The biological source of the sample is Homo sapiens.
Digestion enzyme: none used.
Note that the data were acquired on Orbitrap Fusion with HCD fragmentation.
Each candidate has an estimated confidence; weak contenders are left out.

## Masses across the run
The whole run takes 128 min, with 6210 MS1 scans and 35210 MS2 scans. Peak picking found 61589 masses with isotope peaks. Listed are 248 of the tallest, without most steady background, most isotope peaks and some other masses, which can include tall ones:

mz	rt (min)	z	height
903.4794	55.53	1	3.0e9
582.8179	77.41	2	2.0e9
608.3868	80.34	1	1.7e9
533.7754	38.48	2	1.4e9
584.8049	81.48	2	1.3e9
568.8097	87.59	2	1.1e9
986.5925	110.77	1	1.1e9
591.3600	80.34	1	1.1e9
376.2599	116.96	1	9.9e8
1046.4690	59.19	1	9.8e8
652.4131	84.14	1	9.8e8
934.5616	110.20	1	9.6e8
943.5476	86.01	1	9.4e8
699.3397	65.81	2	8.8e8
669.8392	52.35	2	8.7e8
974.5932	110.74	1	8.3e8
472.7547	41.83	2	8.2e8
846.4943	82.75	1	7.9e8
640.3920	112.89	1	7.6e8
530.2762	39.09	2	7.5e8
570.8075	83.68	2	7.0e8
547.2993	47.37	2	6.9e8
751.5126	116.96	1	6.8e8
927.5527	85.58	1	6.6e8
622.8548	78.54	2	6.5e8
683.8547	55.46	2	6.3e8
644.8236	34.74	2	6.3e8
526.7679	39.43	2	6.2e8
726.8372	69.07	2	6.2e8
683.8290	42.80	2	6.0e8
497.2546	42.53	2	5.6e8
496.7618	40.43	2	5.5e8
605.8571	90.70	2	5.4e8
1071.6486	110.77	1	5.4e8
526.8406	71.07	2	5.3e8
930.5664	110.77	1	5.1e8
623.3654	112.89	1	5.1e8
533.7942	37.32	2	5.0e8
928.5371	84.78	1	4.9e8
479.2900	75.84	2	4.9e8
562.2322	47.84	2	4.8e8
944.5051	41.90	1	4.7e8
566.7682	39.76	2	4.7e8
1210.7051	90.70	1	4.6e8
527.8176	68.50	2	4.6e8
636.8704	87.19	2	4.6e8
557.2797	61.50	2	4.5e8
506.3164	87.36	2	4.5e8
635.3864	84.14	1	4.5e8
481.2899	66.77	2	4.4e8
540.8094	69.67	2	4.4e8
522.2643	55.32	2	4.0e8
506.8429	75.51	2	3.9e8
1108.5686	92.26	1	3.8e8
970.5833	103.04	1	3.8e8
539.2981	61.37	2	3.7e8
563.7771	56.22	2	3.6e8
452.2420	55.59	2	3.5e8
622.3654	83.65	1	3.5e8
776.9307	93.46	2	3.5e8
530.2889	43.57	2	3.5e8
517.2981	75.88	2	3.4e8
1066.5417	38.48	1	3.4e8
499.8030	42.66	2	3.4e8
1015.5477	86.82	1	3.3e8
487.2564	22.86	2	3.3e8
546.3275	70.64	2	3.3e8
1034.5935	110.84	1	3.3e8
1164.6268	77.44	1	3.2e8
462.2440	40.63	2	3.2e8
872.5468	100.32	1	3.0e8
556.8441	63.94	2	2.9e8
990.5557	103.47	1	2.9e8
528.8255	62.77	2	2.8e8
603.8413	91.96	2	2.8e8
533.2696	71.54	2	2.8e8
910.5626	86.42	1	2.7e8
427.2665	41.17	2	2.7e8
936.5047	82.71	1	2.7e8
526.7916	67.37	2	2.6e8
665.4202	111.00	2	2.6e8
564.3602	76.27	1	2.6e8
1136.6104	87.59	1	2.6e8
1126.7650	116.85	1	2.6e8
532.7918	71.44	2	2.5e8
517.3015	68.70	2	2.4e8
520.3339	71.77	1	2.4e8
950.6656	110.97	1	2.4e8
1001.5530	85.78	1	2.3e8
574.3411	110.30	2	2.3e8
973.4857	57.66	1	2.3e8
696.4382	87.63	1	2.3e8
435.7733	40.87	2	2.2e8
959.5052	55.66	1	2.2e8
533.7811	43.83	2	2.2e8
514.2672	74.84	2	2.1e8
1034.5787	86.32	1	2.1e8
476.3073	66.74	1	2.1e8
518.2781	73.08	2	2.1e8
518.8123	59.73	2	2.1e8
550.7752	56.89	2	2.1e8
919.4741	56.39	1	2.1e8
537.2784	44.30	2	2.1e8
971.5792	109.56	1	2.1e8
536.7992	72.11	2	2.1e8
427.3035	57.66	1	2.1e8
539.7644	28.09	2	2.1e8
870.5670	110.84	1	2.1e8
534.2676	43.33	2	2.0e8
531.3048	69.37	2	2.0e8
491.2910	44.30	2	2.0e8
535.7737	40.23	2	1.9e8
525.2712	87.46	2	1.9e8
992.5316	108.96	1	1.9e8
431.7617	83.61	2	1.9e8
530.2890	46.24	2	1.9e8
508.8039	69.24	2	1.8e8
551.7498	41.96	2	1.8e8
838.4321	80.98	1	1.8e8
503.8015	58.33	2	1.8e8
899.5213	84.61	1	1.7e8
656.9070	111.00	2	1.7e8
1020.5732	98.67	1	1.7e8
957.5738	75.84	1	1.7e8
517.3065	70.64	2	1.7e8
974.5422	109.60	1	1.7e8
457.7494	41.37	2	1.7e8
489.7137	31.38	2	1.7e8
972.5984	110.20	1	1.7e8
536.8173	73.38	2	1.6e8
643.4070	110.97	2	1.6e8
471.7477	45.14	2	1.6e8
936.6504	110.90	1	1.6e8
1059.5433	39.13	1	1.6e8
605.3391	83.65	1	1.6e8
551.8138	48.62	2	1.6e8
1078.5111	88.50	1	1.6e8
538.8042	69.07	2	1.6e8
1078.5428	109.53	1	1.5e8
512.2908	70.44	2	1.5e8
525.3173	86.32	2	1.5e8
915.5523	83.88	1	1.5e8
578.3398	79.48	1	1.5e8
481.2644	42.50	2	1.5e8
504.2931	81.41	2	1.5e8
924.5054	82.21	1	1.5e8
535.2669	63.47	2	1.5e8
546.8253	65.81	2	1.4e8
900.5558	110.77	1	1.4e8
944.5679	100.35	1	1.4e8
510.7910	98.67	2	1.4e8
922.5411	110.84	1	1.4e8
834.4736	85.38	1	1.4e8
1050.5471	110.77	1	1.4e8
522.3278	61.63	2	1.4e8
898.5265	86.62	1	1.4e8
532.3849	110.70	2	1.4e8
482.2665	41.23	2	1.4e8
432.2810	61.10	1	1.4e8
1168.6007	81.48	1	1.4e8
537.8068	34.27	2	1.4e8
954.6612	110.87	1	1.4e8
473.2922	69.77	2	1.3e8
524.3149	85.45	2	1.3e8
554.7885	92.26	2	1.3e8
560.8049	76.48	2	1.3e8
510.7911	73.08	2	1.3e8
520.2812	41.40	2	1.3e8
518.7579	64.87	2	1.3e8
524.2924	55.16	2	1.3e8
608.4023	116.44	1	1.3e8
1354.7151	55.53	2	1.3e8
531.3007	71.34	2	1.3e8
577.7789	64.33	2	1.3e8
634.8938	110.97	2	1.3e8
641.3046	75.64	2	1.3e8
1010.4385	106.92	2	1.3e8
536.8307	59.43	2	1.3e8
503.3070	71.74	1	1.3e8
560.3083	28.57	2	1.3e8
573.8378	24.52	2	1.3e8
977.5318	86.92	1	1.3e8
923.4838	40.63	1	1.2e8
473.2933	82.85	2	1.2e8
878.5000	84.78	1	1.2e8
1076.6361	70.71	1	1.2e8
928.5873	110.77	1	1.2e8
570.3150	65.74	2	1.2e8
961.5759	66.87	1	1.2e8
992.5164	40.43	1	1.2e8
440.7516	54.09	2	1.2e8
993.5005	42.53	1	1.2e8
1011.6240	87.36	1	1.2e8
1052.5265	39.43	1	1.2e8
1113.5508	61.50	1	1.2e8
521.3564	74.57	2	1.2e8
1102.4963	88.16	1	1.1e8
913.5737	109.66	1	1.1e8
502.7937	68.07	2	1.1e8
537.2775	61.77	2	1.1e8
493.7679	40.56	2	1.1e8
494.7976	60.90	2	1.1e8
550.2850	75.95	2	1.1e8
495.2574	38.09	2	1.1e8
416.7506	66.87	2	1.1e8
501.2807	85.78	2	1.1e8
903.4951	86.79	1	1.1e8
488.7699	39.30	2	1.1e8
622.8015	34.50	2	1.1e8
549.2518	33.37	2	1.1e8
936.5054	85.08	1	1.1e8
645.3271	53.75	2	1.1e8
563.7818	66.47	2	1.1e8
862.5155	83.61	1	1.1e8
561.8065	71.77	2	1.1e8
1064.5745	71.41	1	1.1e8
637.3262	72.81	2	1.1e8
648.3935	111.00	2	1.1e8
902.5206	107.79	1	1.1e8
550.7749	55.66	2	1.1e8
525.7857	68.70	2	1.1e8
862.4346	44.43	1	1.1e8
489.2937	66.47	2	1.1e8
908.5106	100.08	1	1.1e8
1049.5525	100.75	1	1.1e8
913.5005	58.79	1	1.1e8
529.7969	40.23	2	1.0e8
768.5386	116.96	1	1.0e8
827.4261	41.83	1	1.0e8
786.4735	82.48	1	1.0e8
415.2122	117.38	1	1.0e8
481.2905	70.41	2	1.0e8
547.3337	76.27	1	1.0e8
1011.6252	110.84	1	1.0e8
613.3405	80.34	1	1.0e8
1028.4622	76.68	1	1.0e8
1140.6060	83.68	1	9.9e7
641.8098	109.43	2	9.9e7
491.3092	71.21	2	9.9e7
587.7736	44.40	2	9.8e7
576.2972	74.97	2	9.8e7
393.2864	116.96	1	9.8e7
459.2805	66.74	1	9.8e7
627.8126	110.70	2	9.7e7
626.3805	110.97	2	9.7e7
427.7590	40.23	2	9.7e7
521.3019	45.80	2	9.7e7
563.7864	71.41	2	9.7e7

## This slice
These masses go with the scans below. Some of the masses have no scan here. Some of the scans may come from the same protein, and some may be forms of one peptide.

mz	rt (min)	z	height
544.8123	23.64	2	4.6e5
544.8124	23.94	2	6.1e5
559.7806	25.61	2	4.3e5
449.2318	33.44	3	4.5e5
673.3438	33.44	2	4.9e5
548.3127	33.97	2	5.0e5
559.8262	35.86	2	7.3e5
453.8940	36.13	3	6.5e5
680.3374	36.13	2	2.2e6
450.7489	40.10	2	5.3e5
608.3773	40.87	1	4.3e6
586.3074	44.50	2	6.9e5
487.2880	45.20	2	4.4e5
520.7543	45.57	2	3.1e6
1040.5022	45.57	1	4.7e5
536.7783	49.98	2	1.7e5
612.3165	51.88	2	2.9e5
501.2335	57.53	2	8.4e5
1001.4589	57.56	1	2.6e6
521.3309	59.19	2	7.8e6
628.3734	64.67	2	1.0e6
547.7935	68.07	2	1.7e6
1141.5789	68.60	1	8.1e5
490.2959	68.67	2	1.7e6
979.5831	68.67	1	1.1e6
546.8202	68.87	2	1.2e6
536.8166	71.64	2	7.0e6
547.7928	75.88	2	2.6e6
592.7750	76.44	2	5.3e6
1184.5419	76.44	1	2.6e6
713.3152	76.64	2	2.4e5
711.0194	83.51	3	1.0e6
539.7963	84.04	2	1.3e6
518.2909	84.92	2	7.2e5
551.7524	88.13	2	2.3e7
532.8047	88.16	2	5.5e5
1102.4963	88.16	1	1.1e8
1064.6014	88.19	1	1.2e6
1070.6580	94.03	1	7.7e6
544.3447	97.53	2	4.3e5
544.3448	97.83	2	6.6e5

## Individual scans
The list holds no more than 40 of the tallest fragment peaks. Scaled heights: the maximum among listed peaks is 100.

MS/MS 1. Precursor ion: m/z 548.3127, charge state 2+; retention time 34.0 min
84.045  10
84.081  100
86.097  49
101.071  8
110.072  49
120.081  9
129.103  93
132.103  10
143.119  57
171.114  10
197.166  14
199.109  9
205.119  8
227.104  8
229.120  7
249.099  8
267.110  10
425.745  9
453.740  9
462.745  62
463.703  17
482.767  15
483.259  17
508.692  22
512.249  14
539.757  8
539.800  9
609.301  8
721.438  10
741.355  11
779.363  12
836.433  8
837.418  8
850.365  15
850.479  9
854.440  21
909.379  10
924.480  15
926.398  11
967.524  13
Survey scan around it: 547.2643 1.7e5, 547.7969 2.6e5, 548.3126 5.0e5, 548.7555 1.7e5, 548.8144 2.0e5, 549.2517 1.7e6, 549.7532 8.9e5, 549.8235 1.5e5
Matches:
  KLLTQHENI [98%]
Peak labels:
  84.045 immonium E-18
  84.081 immonium K-17
  86.097 immonium L/I
  101.071 immonium Q
  110.072 immonium H
  132.103 y1
  229.120 y2-17
  425.745 b7^2
  482.767 b8^2
  512.249 y4
  539.800 parent-17^2
  721.438 b6
  741.355 y6
  836.433 y7-18
  837.418 y7-17
  850.479 b7
  854.440 y7
  967.524 y8

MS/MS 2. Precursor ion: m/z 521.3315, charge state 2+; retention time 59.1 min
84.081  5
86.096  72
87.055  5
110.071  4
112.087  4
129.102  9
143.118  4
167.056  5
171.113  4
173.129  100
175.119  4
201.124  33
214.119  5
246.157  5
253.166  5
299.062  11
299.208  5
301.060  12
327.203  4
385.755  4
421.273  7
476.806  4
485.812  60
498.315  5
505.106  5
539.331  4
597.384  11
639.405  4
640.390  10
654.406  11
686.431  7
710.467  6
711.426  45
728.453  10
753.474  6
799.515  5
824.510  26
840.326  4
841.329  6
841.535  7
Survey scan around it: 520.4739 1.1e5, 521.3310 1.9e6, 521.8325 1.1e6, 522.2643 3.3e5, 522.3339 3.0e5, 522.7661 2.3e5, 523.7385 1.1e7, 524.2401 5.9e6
Matches:
  SLLGGVLRRA [98%]
Peak labels:
  86.096 immonium L/I
  112.087 immonium R-17
  143.118 internal LG-28
  171.113 internal LG
  173.129 a2
  201.124 b2
  214.119 internal GGV
  246.157 y2
  327.203 internal LGGV
  421.273 y8^2
  476.806 b9^2
  498.315 y4-17
  597.384 y5-17
  654.406 y6-17
  711.426 y7-17
  728.453 y7
  824.510 y8-17
  841.535 y8

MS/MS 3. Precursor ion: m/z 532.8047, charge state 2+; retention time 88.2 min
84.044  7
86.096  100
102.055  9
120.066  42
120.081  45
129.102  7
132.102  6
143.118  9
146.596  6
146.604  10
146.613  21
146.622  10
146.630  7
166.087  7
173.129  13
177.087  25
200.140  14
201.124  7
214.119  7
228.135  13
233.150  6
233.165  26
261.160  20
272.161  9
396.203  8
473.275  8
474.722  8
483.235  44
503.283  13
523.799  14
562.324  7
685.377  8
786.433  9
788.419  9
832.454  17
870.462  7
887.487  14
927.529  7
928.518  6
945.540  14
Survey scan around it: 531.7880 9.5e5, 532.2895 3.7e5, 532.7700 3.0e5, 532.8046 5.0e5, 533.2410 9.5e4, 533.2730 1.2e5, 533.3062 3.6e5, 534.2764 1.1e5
Matches:
  FLSTINVGLT [90%]
Peak labels:
  86.096 immonium L/I
  102.055 y1-18
  120.066 y1
  120.081 immonium F
  173.129 internal LS-28
  200.140 internal IN-28
  201.124 internal LS
  214.119 internal NV
  228.135 internal IN
  233.150 y2
  233.165 a2
  261.160 b2
  272.161 y3-18
  503.283 y5
  523.799 parent-18^2
  562.324 b5
  786.433 y8-18
  832.454 b8
  927.529 b9-18
  928.518 b9-17
  945.540 b9

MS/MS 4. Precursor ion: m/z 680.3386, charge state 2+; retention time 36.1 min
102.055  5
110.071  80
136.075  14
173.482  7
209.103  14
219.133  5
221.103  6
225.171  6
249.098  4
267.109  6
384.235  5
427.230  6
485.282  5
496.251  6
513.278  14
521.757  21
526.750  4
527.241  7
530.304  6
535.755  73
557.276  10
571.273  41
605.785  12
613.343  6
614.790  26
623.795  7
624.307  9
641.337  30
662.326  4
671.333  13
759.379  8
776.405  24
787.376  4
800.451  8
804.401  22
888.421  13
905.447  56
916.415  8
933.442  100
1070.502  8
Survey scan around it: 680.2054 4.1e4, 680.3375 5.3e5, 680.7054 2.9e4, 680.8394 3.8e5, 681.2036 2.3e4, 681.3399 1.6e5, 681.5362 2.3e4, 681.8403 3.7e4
Matches:
  RLNEQYEHASI [99%]
Peak labels:
  102.055 immonium E
  110.071 immonium H
  136.075 immonium Y
  209.103 internal HA
  219.133 y2
  249.098 internal EH-18
  267.109 internal EH
  384.235 b3
  427.230 y4
  485.282 a4
  496.251 b4-17
  513.278 b4
  526.750 b8-18^2
  527.241 b8-17^2
  535.755 b8^2
  571.273 b9^2
  605.785 b10-18^2
  613.343 a5
  614.790 b10^2
  624.307 b5-17
  641.337 b5
  671.333 parent-18^2
  776.405 a6
  787.376 b6-17
  804.401 b6
  905.447 a7
  916.415 b7-17
  933.442 b7
  1070.502 b8

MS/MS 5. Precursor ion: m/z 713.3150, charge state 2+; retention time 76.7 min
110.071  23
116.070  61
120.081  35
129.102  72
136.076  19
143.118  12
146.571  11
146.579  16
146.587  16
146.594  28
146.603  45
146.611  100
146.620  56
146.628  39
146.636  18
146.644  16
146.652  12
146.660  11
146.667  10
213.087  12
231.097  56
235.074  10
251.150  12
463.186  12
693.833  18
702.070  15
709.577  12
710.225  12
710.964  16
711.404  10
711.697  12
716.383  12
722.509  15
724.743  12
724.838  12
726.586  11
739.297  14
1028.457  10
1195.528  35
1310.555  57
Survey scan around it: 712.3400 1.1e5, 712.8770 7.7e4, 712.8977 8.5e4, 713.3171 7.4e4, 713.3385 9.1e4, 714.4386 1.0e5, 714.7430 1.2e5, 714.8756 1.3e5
Matches:
  SM[+15.9949]LDFENQTLDP [90%]
Peak labels:
  116.070 y1
  120.081 immonium F
  213.087 y2-18
  231.097 y2
  235.074 b2
  463.186 b4
  739.297 b6
  1195.528 b10
  1310.555 b11

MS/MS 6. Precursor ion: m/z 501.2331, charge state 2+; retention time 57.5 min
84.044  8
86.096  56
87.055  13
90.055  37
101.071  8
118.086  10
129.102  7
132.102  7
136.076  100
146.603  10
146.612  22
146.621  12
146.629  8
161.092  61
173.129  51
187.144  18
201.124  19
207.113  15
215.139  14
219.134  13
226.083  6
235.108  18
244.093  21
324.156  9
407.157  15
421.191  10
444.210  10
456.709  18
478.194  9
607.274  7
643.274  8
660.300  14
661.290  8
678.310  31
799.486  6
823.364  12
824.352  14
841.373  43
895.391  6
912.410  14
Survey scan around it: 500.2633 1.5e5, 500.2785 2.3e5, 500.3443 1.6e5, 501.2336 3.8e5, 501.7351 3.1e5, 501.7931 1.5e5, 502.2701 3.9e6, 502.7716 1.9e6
Matches:
  SLNEYAYAA [95%]
Peak labels:
  84.044 immonium E-18
  86.096 immonium L/I
  87.055 immonium N
  90.055 y1
  136.076 immonium Y
  161.092 y2
  173.129 a2
  201.124 b2
  207.113 internal YA-28
  226.083 internal NE-18
  235.108 internal YA
  244.093 internal NE
  324.156 y3
  407.157 internal NEY
  444.210 b4
  478.194 internal NEYA
  607.274 b5
  660.300 b6-18
  661.290 b6-17
  678.310 b6
  823.364 b7-18
  824.352 b7-17
  841.373 b7
  895.391 b8-17
  912.410 b8

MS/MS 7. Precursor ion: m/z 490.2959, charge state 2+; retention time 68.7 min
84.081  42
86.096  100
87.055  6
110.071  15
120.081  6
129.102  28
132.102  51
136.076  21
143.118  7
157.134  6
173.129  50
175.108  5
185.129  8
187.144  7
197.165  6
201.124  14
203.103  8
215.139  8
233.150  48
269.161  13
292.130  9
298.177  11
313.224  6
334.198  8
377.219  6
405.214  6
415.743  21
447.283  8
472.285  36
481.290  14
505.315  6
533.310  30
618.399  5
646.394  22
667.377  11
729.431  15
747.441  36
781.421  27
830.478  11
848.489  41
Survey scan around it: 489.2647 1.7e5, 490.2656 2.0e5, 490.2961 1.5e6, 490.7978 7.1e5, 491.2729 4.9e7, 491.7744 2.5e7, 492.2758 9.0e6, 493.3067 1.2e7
Matches:
  KLAGYLTTL [99%]
Peak labels:
  84.081 immonium K-17
  86.096 immonium L/I
  132.102 y1
  136.076 immonium Y
  157.134 internal LA-28
  175.108 internal TT-28
  185.129 internal LA
  203.103 internal TT
  215.139 y2-18
  233.150 y2
  292.130 internal AGY
  313.224 b3
  334.198 y3
  405.214 internal LAGY
  415.743 b8-18^2
  447.283 y4
  481.290 parent-18^2
  505.315 a5
  533.310 b5
  618.399 a6
  646.394 b6
  729.431 b7-18
  747.441 b7
  830.478 b8-18
  848.489 b8

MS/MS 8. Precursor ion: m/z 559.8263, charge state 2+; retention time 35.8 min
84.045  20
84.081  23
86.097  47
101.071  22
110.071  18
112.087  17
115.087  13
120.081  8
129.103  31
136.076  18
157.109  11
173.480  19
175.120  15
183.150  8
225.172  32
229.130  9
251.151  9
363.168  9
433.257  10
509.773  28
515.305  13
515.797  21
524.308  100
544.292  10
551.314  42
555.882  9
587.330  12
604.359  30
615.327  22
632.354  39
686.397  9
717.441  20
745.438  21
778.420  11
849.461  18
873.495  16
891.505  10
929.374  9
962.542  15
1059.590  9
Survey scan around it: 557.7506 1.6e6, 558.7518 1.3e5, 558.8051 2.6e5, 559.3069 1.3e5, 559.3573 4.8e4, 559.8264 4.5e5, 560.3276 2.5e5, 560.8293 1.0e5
Matches:
  RLYQAIQRA [99%]
Peak labels:
  84.045 immonium Q-17
  86.097 immonium L/I
  101.071 immonium Q
  112.087 immonium R-17
  136.076 immonium Y
  229.130 y2-17
  363.168 internal YQA
  433.257 b3
  515.305 b8^2
  544.292 b4-17
  551.314 parent-17^2
  604.359 a5
  615.327 b5-17
  632.354 b5
  686.397 y6
  717.441 a6
  745.438 b6
  849.461 y7
  873.495 b7
  962.542 y8

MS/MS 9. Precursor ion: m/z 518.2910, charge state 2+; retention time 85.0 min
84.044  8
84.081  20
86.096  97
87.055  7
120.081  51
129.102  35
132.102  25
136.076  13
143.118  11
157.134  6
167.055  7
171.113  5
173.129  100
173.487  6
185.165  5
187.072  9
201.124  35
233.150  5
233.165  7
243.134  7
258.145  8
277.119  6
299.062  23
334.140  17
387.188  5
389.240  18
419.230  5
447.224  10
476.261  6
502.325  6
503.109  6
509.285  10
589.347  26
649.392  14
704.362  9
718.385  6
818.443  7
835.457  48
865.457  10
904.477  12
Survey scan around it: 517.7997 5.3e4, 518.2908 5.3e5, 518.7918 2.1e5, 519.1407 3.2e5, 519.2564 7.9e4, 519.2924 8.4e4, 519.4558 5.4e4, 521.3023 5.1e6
Matches:
  SLGEFIKEL [99%]
Peak labels:
  84.044 immonium E-18
  84.081 immonium K-17
  86.096 immonium L/I
  120.081 immonium F
  132.102 y1
  143.118 internal LG-28
  171.113 internal LG
  173.129 a2
  187.072 internal GE
  201.124 b2
  243.134 y2-18
  258.145 b3
  277.119 internal EF
  334.140 internal GEF
  387.188 b4
  389.240 y3
  447.224 internal LGEF
  502.325 y4
  509.285 parent-18^2
  649.392 y5
  835.457 y7
  904.477 b8

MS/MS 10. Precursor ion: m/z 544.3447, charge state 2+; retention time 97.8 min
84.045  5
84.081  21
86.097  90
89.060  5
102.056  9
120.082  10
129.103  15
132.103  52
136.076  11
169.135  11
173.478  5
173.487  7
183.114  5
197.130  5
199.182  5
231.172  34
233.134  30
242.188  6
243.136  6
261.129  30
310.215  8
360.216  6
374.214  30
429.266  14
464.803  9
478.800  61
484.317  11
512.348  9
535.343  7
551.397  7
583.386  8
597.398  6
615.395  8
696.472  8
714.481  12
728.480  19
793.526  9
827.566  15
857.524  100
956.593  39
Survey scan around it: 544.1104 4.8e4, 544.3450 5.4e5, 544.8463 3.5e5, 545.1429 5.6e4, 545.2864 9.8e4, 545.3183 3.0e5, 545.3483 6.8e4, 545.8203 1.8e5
Matches:
  M[+15.9949]LIKLLEVL [99%]
Peak labels:
  84.045 immonium E-18
  84.081 immonium K-17
  86.097 immonium L/I
  102.056 immonium E
  132.103 y1
  197.130 b2-64
  231.172 y2
  233.134 a2
  242.188 internal IK
  243.136 internal LE
  261.129 b2
  310.215 b3-64
  360.216 y3
  374.214 b3
  429.266 b7^2
  478.800 b8^2
  484.317 internal KLLE
  512.348 parent-64^2
  535.343 parent-18^2
  551.397 b5-64
  615.395 b5
  696.472 y6-18
  714.481 y6
  728.480 b6
  793.526 b7-64
  827.566 y7
  857.524 b7
  956.593 b8

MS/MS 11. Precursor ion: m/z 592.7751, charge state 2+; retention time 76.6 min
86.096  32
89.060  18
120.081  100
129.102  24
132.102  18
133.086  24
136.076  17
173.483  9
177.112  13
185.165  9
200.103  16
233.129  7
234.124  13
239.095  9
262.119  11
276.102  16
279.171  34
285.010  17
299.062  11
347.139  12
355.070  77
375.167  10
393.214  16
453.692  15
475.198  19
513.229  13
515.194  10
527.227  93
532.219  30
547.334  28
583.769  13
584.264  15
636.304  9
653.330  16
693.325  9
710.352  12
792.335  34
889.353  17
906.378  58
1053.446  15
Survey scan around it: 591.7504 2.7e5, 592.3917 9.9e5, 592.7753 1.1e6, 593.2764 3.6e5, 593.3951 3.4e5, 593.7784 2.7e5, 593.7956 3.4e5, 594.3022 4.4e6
Matches:
  AQM[+15.9949]QGPYNFI [99%]
Peak labels:
  86.096 immonium L/I
  120.081 immonium F
  132.102 y1
  136.076 immonium Y
  200.103 b2
  234.124 internal NF-28
  262.119 internal NF
  276.102 internal QM[+15.9949]
  279.171 y2
  347.139 b3
  375.167 internal PYN
  393.214 y3
  475.198 b4
  515.194 b5-17
  532.219 b5
  583.769 parent-18^2
  584.264 parent-17^2
  636.304 y5-17
  653.330 y5
  693.325 y6-17
  710.352 y6
  792.335 b7
  889.353 b8-17
  906.378 b8
  1053.446 b9

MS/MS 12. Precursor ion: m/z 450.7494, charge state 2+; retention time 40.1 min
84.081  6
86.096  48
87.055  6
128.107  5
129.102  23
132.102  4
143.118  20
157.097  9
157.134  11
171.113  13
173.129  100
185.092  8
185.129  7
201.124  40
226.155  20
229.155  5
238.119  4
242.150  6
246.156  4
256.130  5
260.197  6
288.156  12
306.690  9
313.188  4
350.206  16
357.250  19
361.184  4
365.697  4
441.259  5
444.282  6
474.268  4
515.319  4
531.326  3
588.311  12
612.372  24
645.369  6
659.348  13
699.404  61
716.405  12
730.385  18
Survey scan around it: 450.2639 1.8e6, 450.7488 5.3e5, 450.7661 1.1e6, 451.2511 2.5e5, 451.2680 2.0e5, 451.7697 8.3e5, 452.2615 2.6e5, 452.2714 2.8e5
Matches:
  GLAANLDRA [99%]
Peak labels:
  86.096 immonium L/I
  87.055 immonium N
  143.118 a2
  171.113 b2
  242.150 b3
  246.156 y2
  313.188 b4
  361.184 y3
  365.697 y7^2
  474.268 y4
  588.311 y5
  659.348 y6
  730.385 y7

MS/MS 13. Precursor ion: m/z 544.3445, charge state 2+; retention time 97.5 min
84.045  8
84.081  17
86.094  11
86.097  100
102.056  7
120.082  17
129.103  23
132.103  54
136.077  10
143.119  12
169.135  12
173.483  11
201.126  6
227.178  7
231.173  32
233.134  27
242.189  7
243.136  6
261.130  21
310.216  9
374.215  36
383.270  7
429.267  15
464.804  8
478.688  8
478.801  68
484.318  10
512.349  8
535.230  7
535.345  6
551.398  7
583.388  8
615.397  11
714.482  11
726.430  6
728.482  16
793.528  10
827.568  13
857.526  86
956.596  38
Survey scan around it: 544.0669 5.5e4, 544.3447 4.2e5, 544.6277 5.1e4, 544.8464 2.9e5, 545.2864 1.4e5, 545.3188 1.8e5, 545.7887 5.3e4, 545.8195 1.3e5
Same precursor as scan 10 and at about the same time. The peaks in common include scan 10's b7, b7^2, b8, b8^2, y1, y2, y6 and y7.
Matches:
  M[+15.9949]LIKLLEVL [99%]
Peak labels:
  84.045 immonium E-18
  84.081 immonium K-17
  86.097 immonium L/I
  102.056 immonium E
  132.103 y1
  227.178 internal LI
  231.173 y2
  233.134 a2
  242.189 internal IK
  243.136 internal LE
  261.130 b2
  310.216 b3-64
  374.215 b3
  429.267 b7^2
  478.801 b8^2
  484.318 internal KLLE
  512.349 parent-64^2
  535.345 parent-18^2
  551.398 b5-64
  615.397 b5
  714.482 y6
  728.482 b6
  793.528 b7-64
  827.568 y7
  857.526 b7
  956.596 b8

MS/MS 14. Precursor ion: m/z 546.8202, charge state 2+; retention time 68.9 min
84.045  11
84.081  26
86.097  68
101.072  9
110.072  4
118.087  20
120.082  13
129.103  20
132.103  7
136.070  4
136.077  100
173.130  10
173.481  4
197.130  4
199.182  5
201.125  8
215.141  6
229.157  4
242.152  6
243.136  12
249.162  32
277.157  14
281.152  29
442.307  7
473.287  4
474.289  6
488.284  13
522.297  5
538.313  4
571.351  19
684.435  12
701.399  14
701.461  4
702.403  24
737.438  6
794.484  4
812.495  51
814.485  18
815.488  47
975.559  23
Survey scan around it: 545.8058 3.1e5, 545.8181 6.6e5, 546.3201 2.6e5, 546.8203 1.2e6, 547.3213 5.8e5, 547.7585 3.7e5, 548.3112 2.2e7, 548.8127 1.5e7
Matches:
  KTVLELQYV [99%]
Peak labels:
  84.045 immonium E-18
  84.081 immonium K-17
  86.097 immonium L/I
  101.072 immonium Q
  118.087 y1
  136.077 immonium Y
  173.130 internal TV-28
  201.125 internal TV
  215.141 internal LE-28
  242.152 internal LQ
  243.136 internal LE
  281.152 y2
  442.307 b4
  488.284 b8^2
  522.297 y4
  538.313 parent-17^2
  571.351 b5
  684.435 b6
  794.484 b7-18
  812.495 b7
  975.559 b8

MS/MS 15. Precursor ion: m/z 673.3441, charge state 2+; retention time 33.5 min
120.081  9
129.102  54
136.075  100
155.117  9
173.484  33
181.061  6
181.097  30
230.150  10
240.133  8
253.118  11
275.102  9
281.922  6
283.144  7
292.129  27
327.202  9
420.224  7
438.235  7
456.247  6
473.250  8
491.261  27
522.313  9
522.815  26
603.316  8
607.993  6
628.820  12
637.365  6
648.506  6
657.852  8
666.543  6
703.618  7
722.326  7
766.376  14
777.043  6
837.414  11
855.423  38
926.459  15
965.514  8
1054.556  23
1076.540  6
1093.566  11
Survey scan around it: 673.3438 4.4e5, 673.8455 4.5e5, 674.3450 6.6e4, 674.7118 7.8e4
Matches:
  YQKAPTKEFYA [99%]
Peak labels:
  120.081 immonium F
  136.075 immonium Y
  230.150 internal TK
  253.118 y2
  275.102 b2-17
  292.129 b2
  327.202 internal PTK
  420.224 b3
  456.247 internal PTKE
  473.250 b4-18
  491.261 b4
  603.316 internal PTKEF
  628.820 b10^2
  766.376 internal PTKEFY
  837.414 y7-18
  855.423 y7
  926.459 y8
  1054.556 y9
  1076.540 b9-17
  1093.566 b9

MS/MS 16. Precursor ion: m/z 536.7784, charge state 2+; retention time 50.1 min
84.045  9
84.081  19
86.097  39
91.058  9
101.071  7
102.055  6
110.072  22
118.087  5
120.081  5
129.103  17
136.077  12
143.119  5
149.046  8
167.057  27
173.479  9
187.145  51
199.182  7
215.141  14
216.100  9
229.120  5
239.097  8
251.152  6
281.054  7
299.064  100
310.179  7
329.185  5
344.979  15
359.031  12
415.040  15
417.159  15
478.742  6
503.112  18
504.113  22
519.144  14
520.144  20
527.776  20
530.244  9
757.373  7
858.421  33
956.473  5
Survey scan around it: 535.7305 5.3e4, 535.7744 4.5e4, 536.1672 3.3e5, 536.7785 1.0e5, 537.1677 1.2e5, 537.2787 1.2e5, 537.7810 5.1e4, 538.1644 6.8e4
Matches:
  TLTNLIHNM[+15.9949] [99%]
Peak labels:
  86.097 immonium L/I
  102.055 y1-64
  110.072 immonium H
  187.145 a2
  215.141 b2
  216.100 y2-64
  329.185 internal LTN
  417.159 y3
  527.776 parent-18^2
  530.244 y4
  757.373 y6
  858.421 y7

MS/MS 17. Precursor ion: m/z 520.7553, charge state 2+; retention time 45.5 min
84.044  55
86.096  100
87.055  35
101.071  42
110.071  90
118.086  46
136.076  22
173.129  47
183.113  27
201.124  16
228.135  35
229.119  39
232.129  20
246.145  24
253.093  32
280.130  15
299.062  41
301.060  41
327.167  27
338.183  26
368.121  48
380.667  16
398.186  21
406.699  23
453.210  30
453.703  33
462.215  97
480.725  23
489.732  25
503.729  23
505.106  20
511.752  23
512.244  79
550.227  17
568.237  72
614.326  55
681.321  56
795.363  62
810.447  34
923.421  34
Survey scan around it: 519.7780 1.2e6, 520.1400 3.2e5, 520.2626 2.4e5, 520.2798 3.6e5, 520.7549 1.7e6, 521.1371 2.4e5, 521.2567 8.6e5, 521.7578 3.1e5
Matches:
  SLHDDLNQV [99%]
Peak labels:
  84.044 immonium Q-17
  86.096 immonium L/I
  87.055 immonium N
  101.071 immonium Q
  110.071 immonium H
  118.086 y1
  173.129 a2
  183.113 b2-18
  201.124 b2
  228.135 y2-18
  229.119 y2-17
  246.145 y2
  253.093 internal HD
  338.183 b3
  368.121 internal HDD
  398.186 b7^2
  453.210 b4
  453.703 b8-17^2
  462.215 b8^2
  511.752 parent-18^2
  512.244 parent-17^2
  550.227 b5-18
  568.237 b5
  681.321 b6
  795.363 b7
  923.421 b8

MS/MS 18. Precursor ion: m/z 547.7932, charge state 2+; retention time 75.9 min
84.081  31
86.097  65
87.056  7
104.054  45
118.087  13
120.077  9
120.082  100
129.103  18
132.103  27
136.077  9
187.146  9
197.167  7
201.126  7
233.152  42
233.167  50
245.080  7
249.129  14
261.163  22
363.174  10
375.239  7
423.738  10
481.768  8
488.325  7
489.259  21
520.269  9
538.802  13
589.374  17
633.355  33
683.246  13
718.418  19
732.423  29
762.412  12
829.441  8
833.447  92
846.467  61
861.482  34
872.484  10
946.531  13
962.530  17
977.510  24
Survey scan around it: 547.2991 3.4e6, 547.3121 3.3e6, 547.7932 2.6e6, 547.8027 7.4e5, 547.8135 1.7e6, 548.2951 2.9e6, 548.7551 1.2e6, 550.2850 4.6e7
Matches:
  KMM[+15.9949]LIVNMV [55%]
  KM[+15.9949]MLIVNMV [45%]
Peak labels (first sequence):
  84.081 immonium K-17
  86.097 immonium L/I
  87.056 immonium N
  104.054 immonium M
  118.087 y1
  249.129 y2
  363.174 y3
  423.738 b7^2
  489.259 b8^2
  520.269 b4
  633.355 b5
  732.423 b6
  829.441 b7-17
  846.467 b7
  977.510 b8
Probable co-eluting peptide: FLDETLRSL [z=2] - y1 132.103, b2 261.163, y3 375.239, y4 488.325, y5 589.374, y6 718.418, y7 833.447, y8 946.531

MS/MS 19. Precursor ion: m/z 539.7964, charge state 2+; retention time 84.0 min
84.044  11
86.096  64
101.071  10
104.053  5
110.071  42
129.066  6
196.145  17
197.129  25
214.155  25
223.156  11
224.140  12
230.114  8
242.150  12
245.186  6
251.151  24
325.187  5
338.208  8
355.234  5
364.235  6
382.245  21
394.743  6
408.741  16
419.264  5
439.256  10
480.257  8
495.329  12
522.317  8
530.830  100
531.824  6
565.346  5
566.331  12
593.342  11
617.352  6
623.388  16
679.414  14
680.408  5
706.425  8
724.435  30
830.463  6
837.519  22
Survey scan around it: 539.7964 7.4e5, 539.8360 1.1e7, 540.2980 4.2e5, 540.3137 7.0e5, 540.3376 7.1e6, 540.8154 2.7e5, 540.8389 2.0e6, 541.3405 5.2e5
Matches:
  KMMLIVNMV [90%]
Peak labels:
  86.096 immonium L/I
  104.053 immonium M
  617.352 b5
  830.463 b7
Probable co-eluting peptide: QLLTQIHLL [z=2] - b2 242.150, y2 245.186, b3 355.234, y3 382.245, y4 495.329, y5 623.388, y6 724.435, y7 837.519

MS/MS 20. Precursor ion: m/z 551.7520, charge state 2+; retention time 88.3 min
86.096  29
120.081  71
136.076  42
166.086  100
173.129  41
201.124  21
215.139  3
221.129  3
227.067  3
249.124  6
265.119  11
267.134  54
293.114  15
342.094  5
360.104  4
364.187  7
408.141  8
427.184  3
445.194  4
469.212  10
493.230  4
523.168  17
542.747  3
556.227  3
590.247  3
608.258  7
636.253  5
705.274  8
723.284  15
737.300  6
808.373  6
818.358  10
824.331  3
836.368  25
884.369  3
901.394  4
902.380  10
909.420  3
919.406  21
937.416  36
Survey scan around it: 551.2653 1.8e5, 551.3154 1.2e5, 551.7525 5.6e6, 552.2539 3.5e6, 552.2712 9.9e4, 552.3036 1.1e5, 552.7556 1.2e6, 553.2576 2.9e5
Matches:
  SLYEDDITF [99%]
Peak labels:
  86.096 immonium L/I
  120.081 immonium F
  136.076 immonium Y
  166.086 y1
  173.129 a2
  201.124 b2
  215.139 internal IT
  249.124 y2-18
  265.119 internal YE-28
  267.134 y2
  293.114 internal YE
  342.094 internal EDD-18
  360.104 internal EDD
  364.187 b3
  408.141 internal YED
  445.194 internal DDIT
  493.230 b4
  523.168 internal YEDD
  542.747 parent-18^2
  590.247 b5-18
  608.258 b5
  705.274 b6-18
  723.284 b6
  808.373 a7
  818.358 b7-18
  836.368 b7
  884.369 y7-18
  902.380 y7
  909.420 a8
  919.406 b8-18
  937.416 b8

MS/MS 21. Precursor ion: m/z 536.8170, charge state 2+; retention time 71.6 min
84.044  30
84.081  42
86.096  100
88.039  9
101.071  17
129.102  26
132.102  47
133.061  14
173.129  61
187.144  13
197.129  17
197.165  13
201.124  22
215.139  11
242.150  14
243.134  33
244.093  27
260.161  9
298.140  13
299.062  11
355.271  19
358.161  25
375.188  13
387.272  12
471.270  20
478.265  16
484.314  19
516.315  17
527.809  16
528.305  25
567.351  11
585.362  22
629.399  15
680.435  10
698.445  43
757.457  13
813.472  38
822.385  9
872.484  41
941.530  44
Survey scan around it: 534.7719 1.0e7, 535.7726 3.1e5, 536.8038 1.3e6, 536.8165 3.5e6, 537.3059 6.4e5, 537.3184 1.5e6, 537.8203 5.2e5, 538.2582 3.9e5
Matches:
  KLLETIDQL [99%]
Peak labels:
  84.044 immonium E-18
  84.081 immonium K-17
  86.096 immonium L/I
  88.039 immonium D
  101.071 immonium Q
  132.102 y1
  187.144 internal TI-28
  197.129 internal TI-18
  215.139 internal TI
  242.150 y2-18
  243.134 y2-17
  244.093 internal DQ
  260.161 y2
  355.271 b3
  358.161 y3-17
  375.188 y3
  471.270 b8^2
  484.314 b4
  527.809 parent-18^2
  528.305 parent-17^2
  567.351 b5-18
  585.362 b5
  680.435 b6-18
  698.445 b6
  813.472 b7
  941.530 b8

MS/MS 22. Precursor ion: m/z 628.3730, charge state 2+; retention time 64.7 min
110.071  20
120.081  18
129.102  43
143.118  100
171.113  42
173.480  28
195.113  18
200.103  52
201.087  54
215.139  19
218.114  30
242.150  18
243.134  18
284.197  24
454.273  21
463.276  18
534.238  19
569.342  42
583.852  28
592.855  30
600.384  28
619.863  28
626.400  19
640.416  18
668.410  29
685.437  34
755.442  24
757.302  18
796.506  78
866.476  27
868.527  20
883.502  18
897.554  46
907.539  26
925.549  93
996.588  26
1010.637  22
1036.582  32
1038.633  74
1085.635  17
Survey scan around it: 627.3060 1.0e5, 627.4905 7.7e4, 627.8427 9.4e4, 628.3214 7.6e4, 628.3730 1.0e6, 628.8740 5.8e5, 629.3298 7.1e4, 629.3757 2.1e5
Matches:
  GLLERVKELQA [99%]
Peak labels:
  143.118 a2
  171.113 b2
  200.103 y2-18
  201.087 y2-17
  215.139 internal LE-28
  218.114 y2
  242.150 internal LQ
  243.134 internal LE
  284.197 b3
  454.273 b8-18^2
  463.276 b8^2
  569.342 b5
  583.852 b10^2
  619.863 parent-17^2
  640.416 a6
  668.410 b6
  796.506 b7
  897.554 a8
  907.539 b8-18
  925.549 b8
  1010.637 a9
  1038.633 b9
  1085.635 y9

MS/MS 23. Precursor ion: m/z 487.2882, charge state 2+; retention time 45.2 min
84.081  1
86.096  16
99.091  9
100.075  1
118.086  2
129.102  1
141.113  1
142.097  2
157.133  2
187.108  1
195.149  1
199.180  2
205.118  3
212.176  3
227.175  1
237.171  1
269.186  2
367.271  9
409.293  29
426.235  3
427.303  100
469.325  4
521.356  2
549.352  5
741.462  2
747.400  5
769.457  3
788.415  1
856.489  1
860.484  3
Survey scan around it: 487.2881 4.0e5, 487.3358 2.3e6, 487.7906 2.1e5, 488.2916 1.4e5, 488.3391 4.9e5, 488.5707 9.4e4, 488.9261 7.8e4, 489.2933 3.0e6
Matches:
  ILERTGVSV [99%]
Peak labels:
  86.096 immonium L/I
  100.075 y1-18
  118.086 y1
  187.108 y2-18
  199.180 a2
  205.118 y2
  227.175 b2
  741.462 a7
  747.400 y7
  769.457 b7
  856.489 b8
  860.484 y8

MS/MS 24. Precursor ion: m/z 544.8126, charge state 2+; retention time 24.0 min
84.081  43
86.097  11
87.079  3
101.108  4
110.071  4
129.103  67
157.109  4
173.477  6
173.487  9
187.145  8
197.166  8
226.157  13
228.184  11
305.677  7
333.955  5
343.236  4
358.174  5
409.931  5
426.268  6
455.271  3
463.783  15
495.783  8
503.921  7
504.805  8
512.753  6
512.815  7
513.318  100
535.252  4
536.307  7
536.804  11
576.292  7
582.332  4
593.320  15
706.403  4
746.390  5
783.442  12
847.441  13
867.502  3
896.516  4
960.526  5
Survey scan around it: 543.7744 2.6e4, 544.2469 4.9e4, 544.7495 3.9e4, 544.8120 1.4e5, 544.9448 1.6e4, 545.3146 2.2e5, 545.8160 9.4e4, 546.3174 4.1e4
Matches:
  KITQQM[+15.9949]PKV [90%]
Peak labels:
  84.081 immonium K-17
  86.097 immonium L/I
  101.108 a1
  343.236 b3
  426.268 y4-64
  512.815 parent-64^2
  536.307 parent-17^2
  582.332 b5-17
  746.390 b6
  847.441 y7
  896.516 y8-64
  960.526 y8

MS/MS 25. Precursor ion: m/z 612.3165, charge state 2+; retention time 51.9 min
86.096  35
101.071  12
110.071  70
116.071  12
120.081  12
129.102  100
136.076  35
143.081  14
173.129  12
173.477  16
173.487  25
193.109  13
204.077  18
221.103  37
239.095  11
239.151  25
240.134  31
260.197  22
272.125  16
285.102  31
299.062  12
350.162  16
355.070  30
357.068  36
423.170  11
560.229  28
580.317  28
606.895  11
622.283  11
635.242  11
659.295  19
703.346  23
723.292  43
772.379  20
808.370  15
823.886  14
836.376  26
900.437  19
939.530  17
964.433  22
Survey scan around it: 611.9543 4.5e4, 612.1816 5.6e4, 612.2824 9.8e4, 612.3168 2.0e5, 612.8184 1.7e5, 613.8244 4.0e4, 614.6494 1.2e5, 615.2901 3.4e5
Matches:
  HM[+15.9949]FQYIQKL [99%]
Peak labels:
  86.096 immonium L/I
  101.071 immonium Q
  110.071 immonium H
  120.081 immonium F
  136.076 immonium Y
  221.103 b2-64
  260.197 y2
  285.102 b2
  423.170 internal M[+15.9949]FQ
  560.229 b4
  580.317 parent-64^2
  659.295 b5-64
  723.292 b5
  772.379 b6-64
  836.376 b6
  900.437 b7-64
  939.530 y7
  964.433 b7

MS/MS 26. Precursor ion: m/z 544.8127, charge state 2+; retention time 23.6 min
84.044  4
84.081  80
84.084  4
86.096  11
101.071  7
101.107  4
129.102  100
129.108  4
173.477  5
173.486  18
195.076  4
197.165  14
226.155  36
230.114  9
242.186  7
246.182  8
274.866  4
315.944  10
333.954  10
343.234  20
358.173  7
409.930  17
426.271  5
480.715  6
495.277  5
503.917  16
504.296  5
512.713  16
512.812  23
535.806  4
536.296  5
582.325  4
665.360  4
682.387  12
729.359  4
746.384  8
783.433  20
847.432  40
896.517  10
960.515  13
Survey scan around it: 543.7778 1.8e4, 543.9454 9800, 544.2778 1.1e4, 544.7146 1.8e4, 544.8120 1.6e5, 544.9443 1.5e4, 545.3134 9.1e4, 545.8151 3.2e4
The same precursor as scan 24 and at about the same time. The peaks in common include that scan's b3, b6, y7 and y8.
Matches:
  KITQQM[+15.9949]PKV [99%]
Peak labels:
  84.044 immonium Q-17
  84.081 immonium K-17
  86.096 immonium L/I
  101.071 immonium Q
  101.107 a1
  242.186 b2
  246.182 y2
  343.234 b3
  358.173 internal TQQ
  426.271 y4-64
  512.812 parent-64^2
  535.806 parent-18^2
  536.296 parent-17^2
  582.325 b5-17
  682.387 y6-64
  729.359 b6-17
  746.384 b6
  783.433 y7-64
  847.432 y7
  896.517 y8-64
  960.515 y8

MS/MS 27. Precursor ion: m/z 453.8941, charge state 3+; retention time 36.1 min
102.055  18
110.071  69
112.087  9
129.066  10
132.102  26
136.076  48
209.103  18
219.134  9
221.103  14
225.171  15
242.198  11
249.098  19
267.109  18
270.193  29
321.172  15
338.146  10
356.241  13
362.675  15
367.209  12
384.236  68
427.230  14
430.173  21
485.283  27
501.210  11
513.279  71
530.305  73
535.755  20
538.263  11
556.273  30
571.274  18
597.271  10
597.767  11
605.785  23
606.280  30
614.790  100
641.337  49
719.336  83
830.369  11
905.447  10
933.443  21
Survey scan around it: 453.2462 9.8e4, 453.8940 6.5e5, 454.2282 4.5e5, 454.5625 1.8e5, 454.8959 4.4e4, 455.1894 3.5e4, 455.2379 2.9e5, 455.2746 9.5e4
The same neutral mass as scan 4, in a different charge state and at about the same time. The peaks in common include scan 4's b4, b5, b7, b8^2, b9^2, b10^2, y2 and y4.
Matches:
  RLNEQYEHASI [99%]
Peak labels:
  102.055 immonium E
  110.071 immonium H
  112.087 immonium R-17
  132.102 y1
  136.076 immonium Y
  209.103 internal HA
  219.134 y2
  242.198 a2
  249.098 internal EH-18
  267.109 internal EH
  270.193 b2
  321.172 b5^2
  338.146 internal EHA
  356.241 a3
  367.209 b3-17
  384.236 b3
  427.230 y4
  430.173 internal YEH
  485.283 a4
  501.210 internal YEHA
  513.279 b4
  535.755 b8^2
  538.263 y5-18
  556.273 y5
  571.274 b9^2
  605.785 b10-18^2
  606.280 b10-17^2
  614.790 b10^2
  641.337 b5
  719.336 y6
  830.369 y7-17
  905.447 a7
  933.443 b7

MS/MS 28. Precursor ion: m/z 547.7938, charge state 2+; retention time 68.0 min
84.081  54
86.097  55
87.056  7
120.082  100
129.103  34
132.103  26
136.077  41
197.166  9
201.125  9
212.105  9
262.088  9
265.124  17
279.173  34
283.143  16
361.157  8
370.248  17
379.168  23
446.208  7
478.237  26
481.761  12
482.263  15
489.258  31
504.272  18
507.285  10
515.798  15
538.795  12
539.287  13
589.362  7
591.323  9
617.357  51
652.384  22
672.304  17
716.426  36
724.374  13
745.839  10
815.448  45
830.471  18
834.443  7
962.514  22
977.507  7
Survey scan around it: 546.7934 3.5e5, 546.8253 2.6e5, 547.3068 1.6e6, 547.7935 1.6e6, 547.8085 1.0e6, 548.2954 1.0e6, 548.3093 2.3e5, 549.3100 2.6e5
Matches:
  KMMLIVNM[+15.9949]V [99%]
Peak labels:
  84.081 immonium K-17
  86.097 immonium L/I
  87.056 immonium N
  201.125 y2-64
  265.124 y2
  361.157 y3-18
  379.168 y3
  478.237 y4
  489.258 b8^2
  504.272 b4
  515.798 parent-64^2
  538.795 parent-18^2
  539.287 parent-17^2
  589.362 a5
  591.323 y5
  617.357 b5
  716.426 b6
  830.471 b7
  977.507 b8
Probable co-eluting peptide: KQLPNAYFL [z=2] - y1 132.103, y2 279.173, b3 370.248, b6 652.384, y6 724.374, b7 815.448, b8 962.514

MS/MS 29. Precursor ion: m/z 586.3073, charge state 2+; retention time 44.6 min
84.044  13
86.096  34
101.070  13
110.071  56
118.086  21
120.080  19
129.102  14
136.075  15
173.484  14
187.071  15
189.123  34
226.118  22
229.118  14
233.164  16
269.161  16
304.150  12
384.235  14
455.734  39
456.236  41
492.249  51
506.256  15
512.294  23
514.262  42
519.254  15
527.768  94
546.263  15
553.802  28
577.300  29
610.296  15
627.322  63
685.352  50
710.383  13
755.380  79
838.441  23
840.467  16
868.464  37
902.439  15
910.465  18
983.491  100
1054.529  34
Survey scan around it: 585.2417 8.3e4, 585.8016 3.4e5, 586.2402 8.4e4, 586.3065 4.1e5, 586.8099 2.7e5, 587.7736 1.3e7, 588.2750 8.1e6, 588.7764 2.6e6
Matches:
  RLNQDQLDAV [99%]
Peak labels:
  84.044 immonium Q-17
  86.096 immonium L/I
  101.070 immonium Q
  118.086 y1
  187.071 internal DA
  189.123 y2
  229.118 internal LD
  304.150 y3
  384.235 b3
  492.249 b8^2
  512.294 b4
  519.254 b9-17^2
  527.768 b9^2
  577.300 parent-18^2
  610.296 b5-17
  627.322 b5
  755.380 b6
  840.467 a7
  868.464 b7
  983.491 b8
  1054.529 b9

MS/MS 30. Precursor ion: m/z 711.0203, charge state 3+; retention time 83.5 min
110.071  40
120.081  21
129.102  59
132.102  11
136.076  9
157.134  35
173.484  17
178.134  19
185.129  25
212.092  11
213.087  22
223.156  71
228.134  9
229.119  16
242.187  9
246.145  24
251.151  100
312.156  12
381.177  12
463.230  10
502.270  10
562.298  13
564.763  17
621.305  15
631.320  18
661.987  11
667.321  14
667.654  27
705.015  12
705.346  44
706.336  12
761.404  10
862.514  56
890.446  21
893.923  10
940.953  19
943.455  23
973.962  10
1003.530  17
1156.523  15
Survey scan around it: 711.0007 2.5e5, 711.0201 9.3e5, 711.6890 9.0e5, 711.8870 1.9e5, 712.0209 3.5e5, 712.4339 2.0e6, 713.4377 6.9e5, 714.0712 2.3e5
Matches: unidentified

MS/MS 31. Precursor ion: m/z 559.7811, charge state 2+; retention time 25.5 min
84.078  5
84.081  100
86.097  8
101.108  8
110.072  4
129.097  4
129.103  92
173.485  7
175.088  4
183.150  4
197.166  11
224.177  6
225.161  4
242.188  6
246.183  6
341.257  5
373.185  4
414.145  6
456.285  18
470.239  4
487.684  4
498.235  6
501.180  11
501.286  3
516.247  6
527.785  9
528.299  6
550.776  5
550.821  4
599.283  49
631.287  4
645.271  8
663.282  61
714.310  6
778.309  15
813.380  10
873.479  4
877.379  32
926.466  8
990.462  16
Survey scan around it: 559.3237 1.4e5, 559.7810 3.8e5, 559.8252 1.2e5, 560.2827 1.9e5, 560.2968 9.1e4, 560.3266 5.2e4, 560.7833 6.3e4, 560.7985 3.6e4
Matches:
  KLVDPERDM[+15.9949] [95%]
Peak labels:
  84.081 immonium K-17
  86.097 immonium L/I
  101.108 a1
  224.177 b2-18
  225.161 b2-17
  242.188 b2
  341.257 b3
  373.185 y3-64
  456.285 b4
  498.235 internal DPER
  527.785 parent-64^2
  550.776 parent-18^2
  599.283 y5-64
  645.271 y5-18
  663.282 y5
  714.310 y6-64
  778.309 y6
  813.380 y7-64
  877.379 y7
  926.466 y8-64
  990.462 y8

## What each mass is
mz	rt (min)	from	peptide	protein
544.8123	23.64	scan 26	KITQQM[+15.9949]PKV	HDLBP
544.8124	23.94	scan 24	KITQQM[+15.9949]PKV	HDLBP
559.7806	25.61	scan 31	KLVDPERDM[+15.9949]	CAPRIN1
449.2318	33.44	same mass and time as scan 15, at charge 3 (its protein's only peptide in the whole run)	YQKAPTKEFYA	SDC2 (rests on one peptide)
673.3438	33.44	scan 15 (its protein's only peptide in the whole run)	YQKAPTKEFYA	SDC2 (rests on one peptide)
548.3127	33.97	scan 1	KLLTQHENI	SPTBN1
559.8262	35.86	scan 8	RLYQAIQRA	COG4
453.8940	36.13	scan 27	RLNEQYEHASI	CAPRIN1
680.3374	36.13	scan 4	RLNEQYEHASI	CAPRIN1
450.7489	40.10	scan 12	GLAANLDRA	HDLBP
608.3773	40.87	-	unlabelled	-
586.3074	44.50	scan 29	RLNQDQLDAV	CAPRIN1
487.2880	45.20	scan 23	ILERTGVSV	HDLBP
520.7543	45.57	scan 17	SLHDDLNQV	TMEM94
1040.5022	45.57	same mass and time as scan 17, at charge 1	SLHDDLNQV	TMEM94
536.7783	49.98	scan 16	TLTNLIHNM[+15.9949]	ORMDL3
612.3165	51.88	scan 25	HM[+15.9949]FQYIQKL	IDE
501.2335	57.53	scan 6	SLNEYAYAA	IDE
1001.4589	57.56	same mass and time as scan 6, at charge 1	SLNEYAYAA	IDE
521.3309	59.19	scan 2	SLLGGVLRRA	TFAP2A (or a close relative)
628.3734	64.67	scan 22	GLLERVKELQA	HDLBP
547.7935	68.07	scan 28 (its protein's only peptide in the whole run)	KMMLIVNM[+15.9949]V	GLYR1 (rests on one peptide)
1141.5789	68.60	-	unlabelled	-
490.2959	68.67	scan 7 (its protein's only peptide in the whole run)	KLAGYLTTL	NPRL2 (rests on one peptide)
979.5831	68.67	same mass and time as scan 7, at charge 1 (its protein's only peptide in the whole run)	KLAGYLTTL	NPRL2 (rests on one peptide)
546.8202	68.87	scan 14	KTVLELQYV	CAPRIN1
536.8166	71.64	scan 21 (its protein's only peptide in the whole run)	KLLETIDQL	ACTN1 (or a close relative) (rests on one peptide)
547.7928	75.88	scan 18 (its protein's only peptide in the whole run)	KMM[+15.9949]LIVNMV (site uncertain)	GLYR1 (rests on one peptide)
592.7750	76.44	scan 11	AQM[+15.9949]QGPYNFI	CAPRIN1
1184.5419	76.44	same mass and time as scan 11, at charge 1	AQM[+15.9949]QGPYNFI	CAPRIN1
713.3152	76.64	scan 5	SM[+15.9949]LDFENQTLDP	CAPRIN1
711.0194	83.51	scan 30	unlabelled	-
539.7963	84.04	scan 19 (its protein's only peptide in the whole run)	KMMLIVNMV	GLYR1 (rests on one peptide)
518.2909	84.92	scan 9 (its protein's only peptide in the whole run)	SLGEFIKEL	LAMA2 (rests on one peptide)
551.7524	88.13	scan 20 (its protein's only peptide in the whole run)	SLYEDDITF	SLC39A4 (rests on one peptide)
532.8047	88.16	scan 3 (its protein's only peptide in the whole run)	FLSTINVGLT	ANP32A (rests on one peptide)
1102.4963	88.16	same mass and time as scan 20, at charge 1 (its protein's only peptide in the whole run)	SLYEDDITF	SLC39A4 (rests on one peptide)
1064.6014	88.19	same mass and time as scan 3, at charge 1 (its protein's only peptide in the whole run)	FLSTINVGLT	ANP32A (rests on one peptide)
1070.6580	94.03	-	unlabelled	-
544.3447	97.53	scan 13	M[+15.9949]LIKLLEVL	SPTBN1 (or a close relative)
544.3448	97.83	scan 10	M[+15.9949]LIKLLEVL	SPTBN1 (or a close relative)

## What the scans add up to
- Scans 1, 10 and 13: 2 peptides of Spectrin beta chain, non-erythrocytic 1 (SPTBN1, Q01082). These scans cover residues 87-95 and 1099-1107 of its 2364 residues. 1 of the peptides could also come from a close relative.
- Scans 4, 5, 11, 14, 27, 29 and 31: 6 peptides of Caprin-1 (CAPRIN1, Q14444). These scans cover residues 87-96, 147-155, 191-199, 202-212, 364-373 and 376-387 of its 709 residues.
- Scans 6 and 25: 2 peptides of Insulin-degrading enzyme (IDE, P14735). These scans cover residues 393-401 and 603-611 of its 1019 residues.
- Scans 12, 22, 23, 24 and 26: 4 peptides of Vigilin (HDLBP, Q00341). These scans cover residues 321-329, 389-397, 1022-1030 and 1033-1043 of its 1268 residues.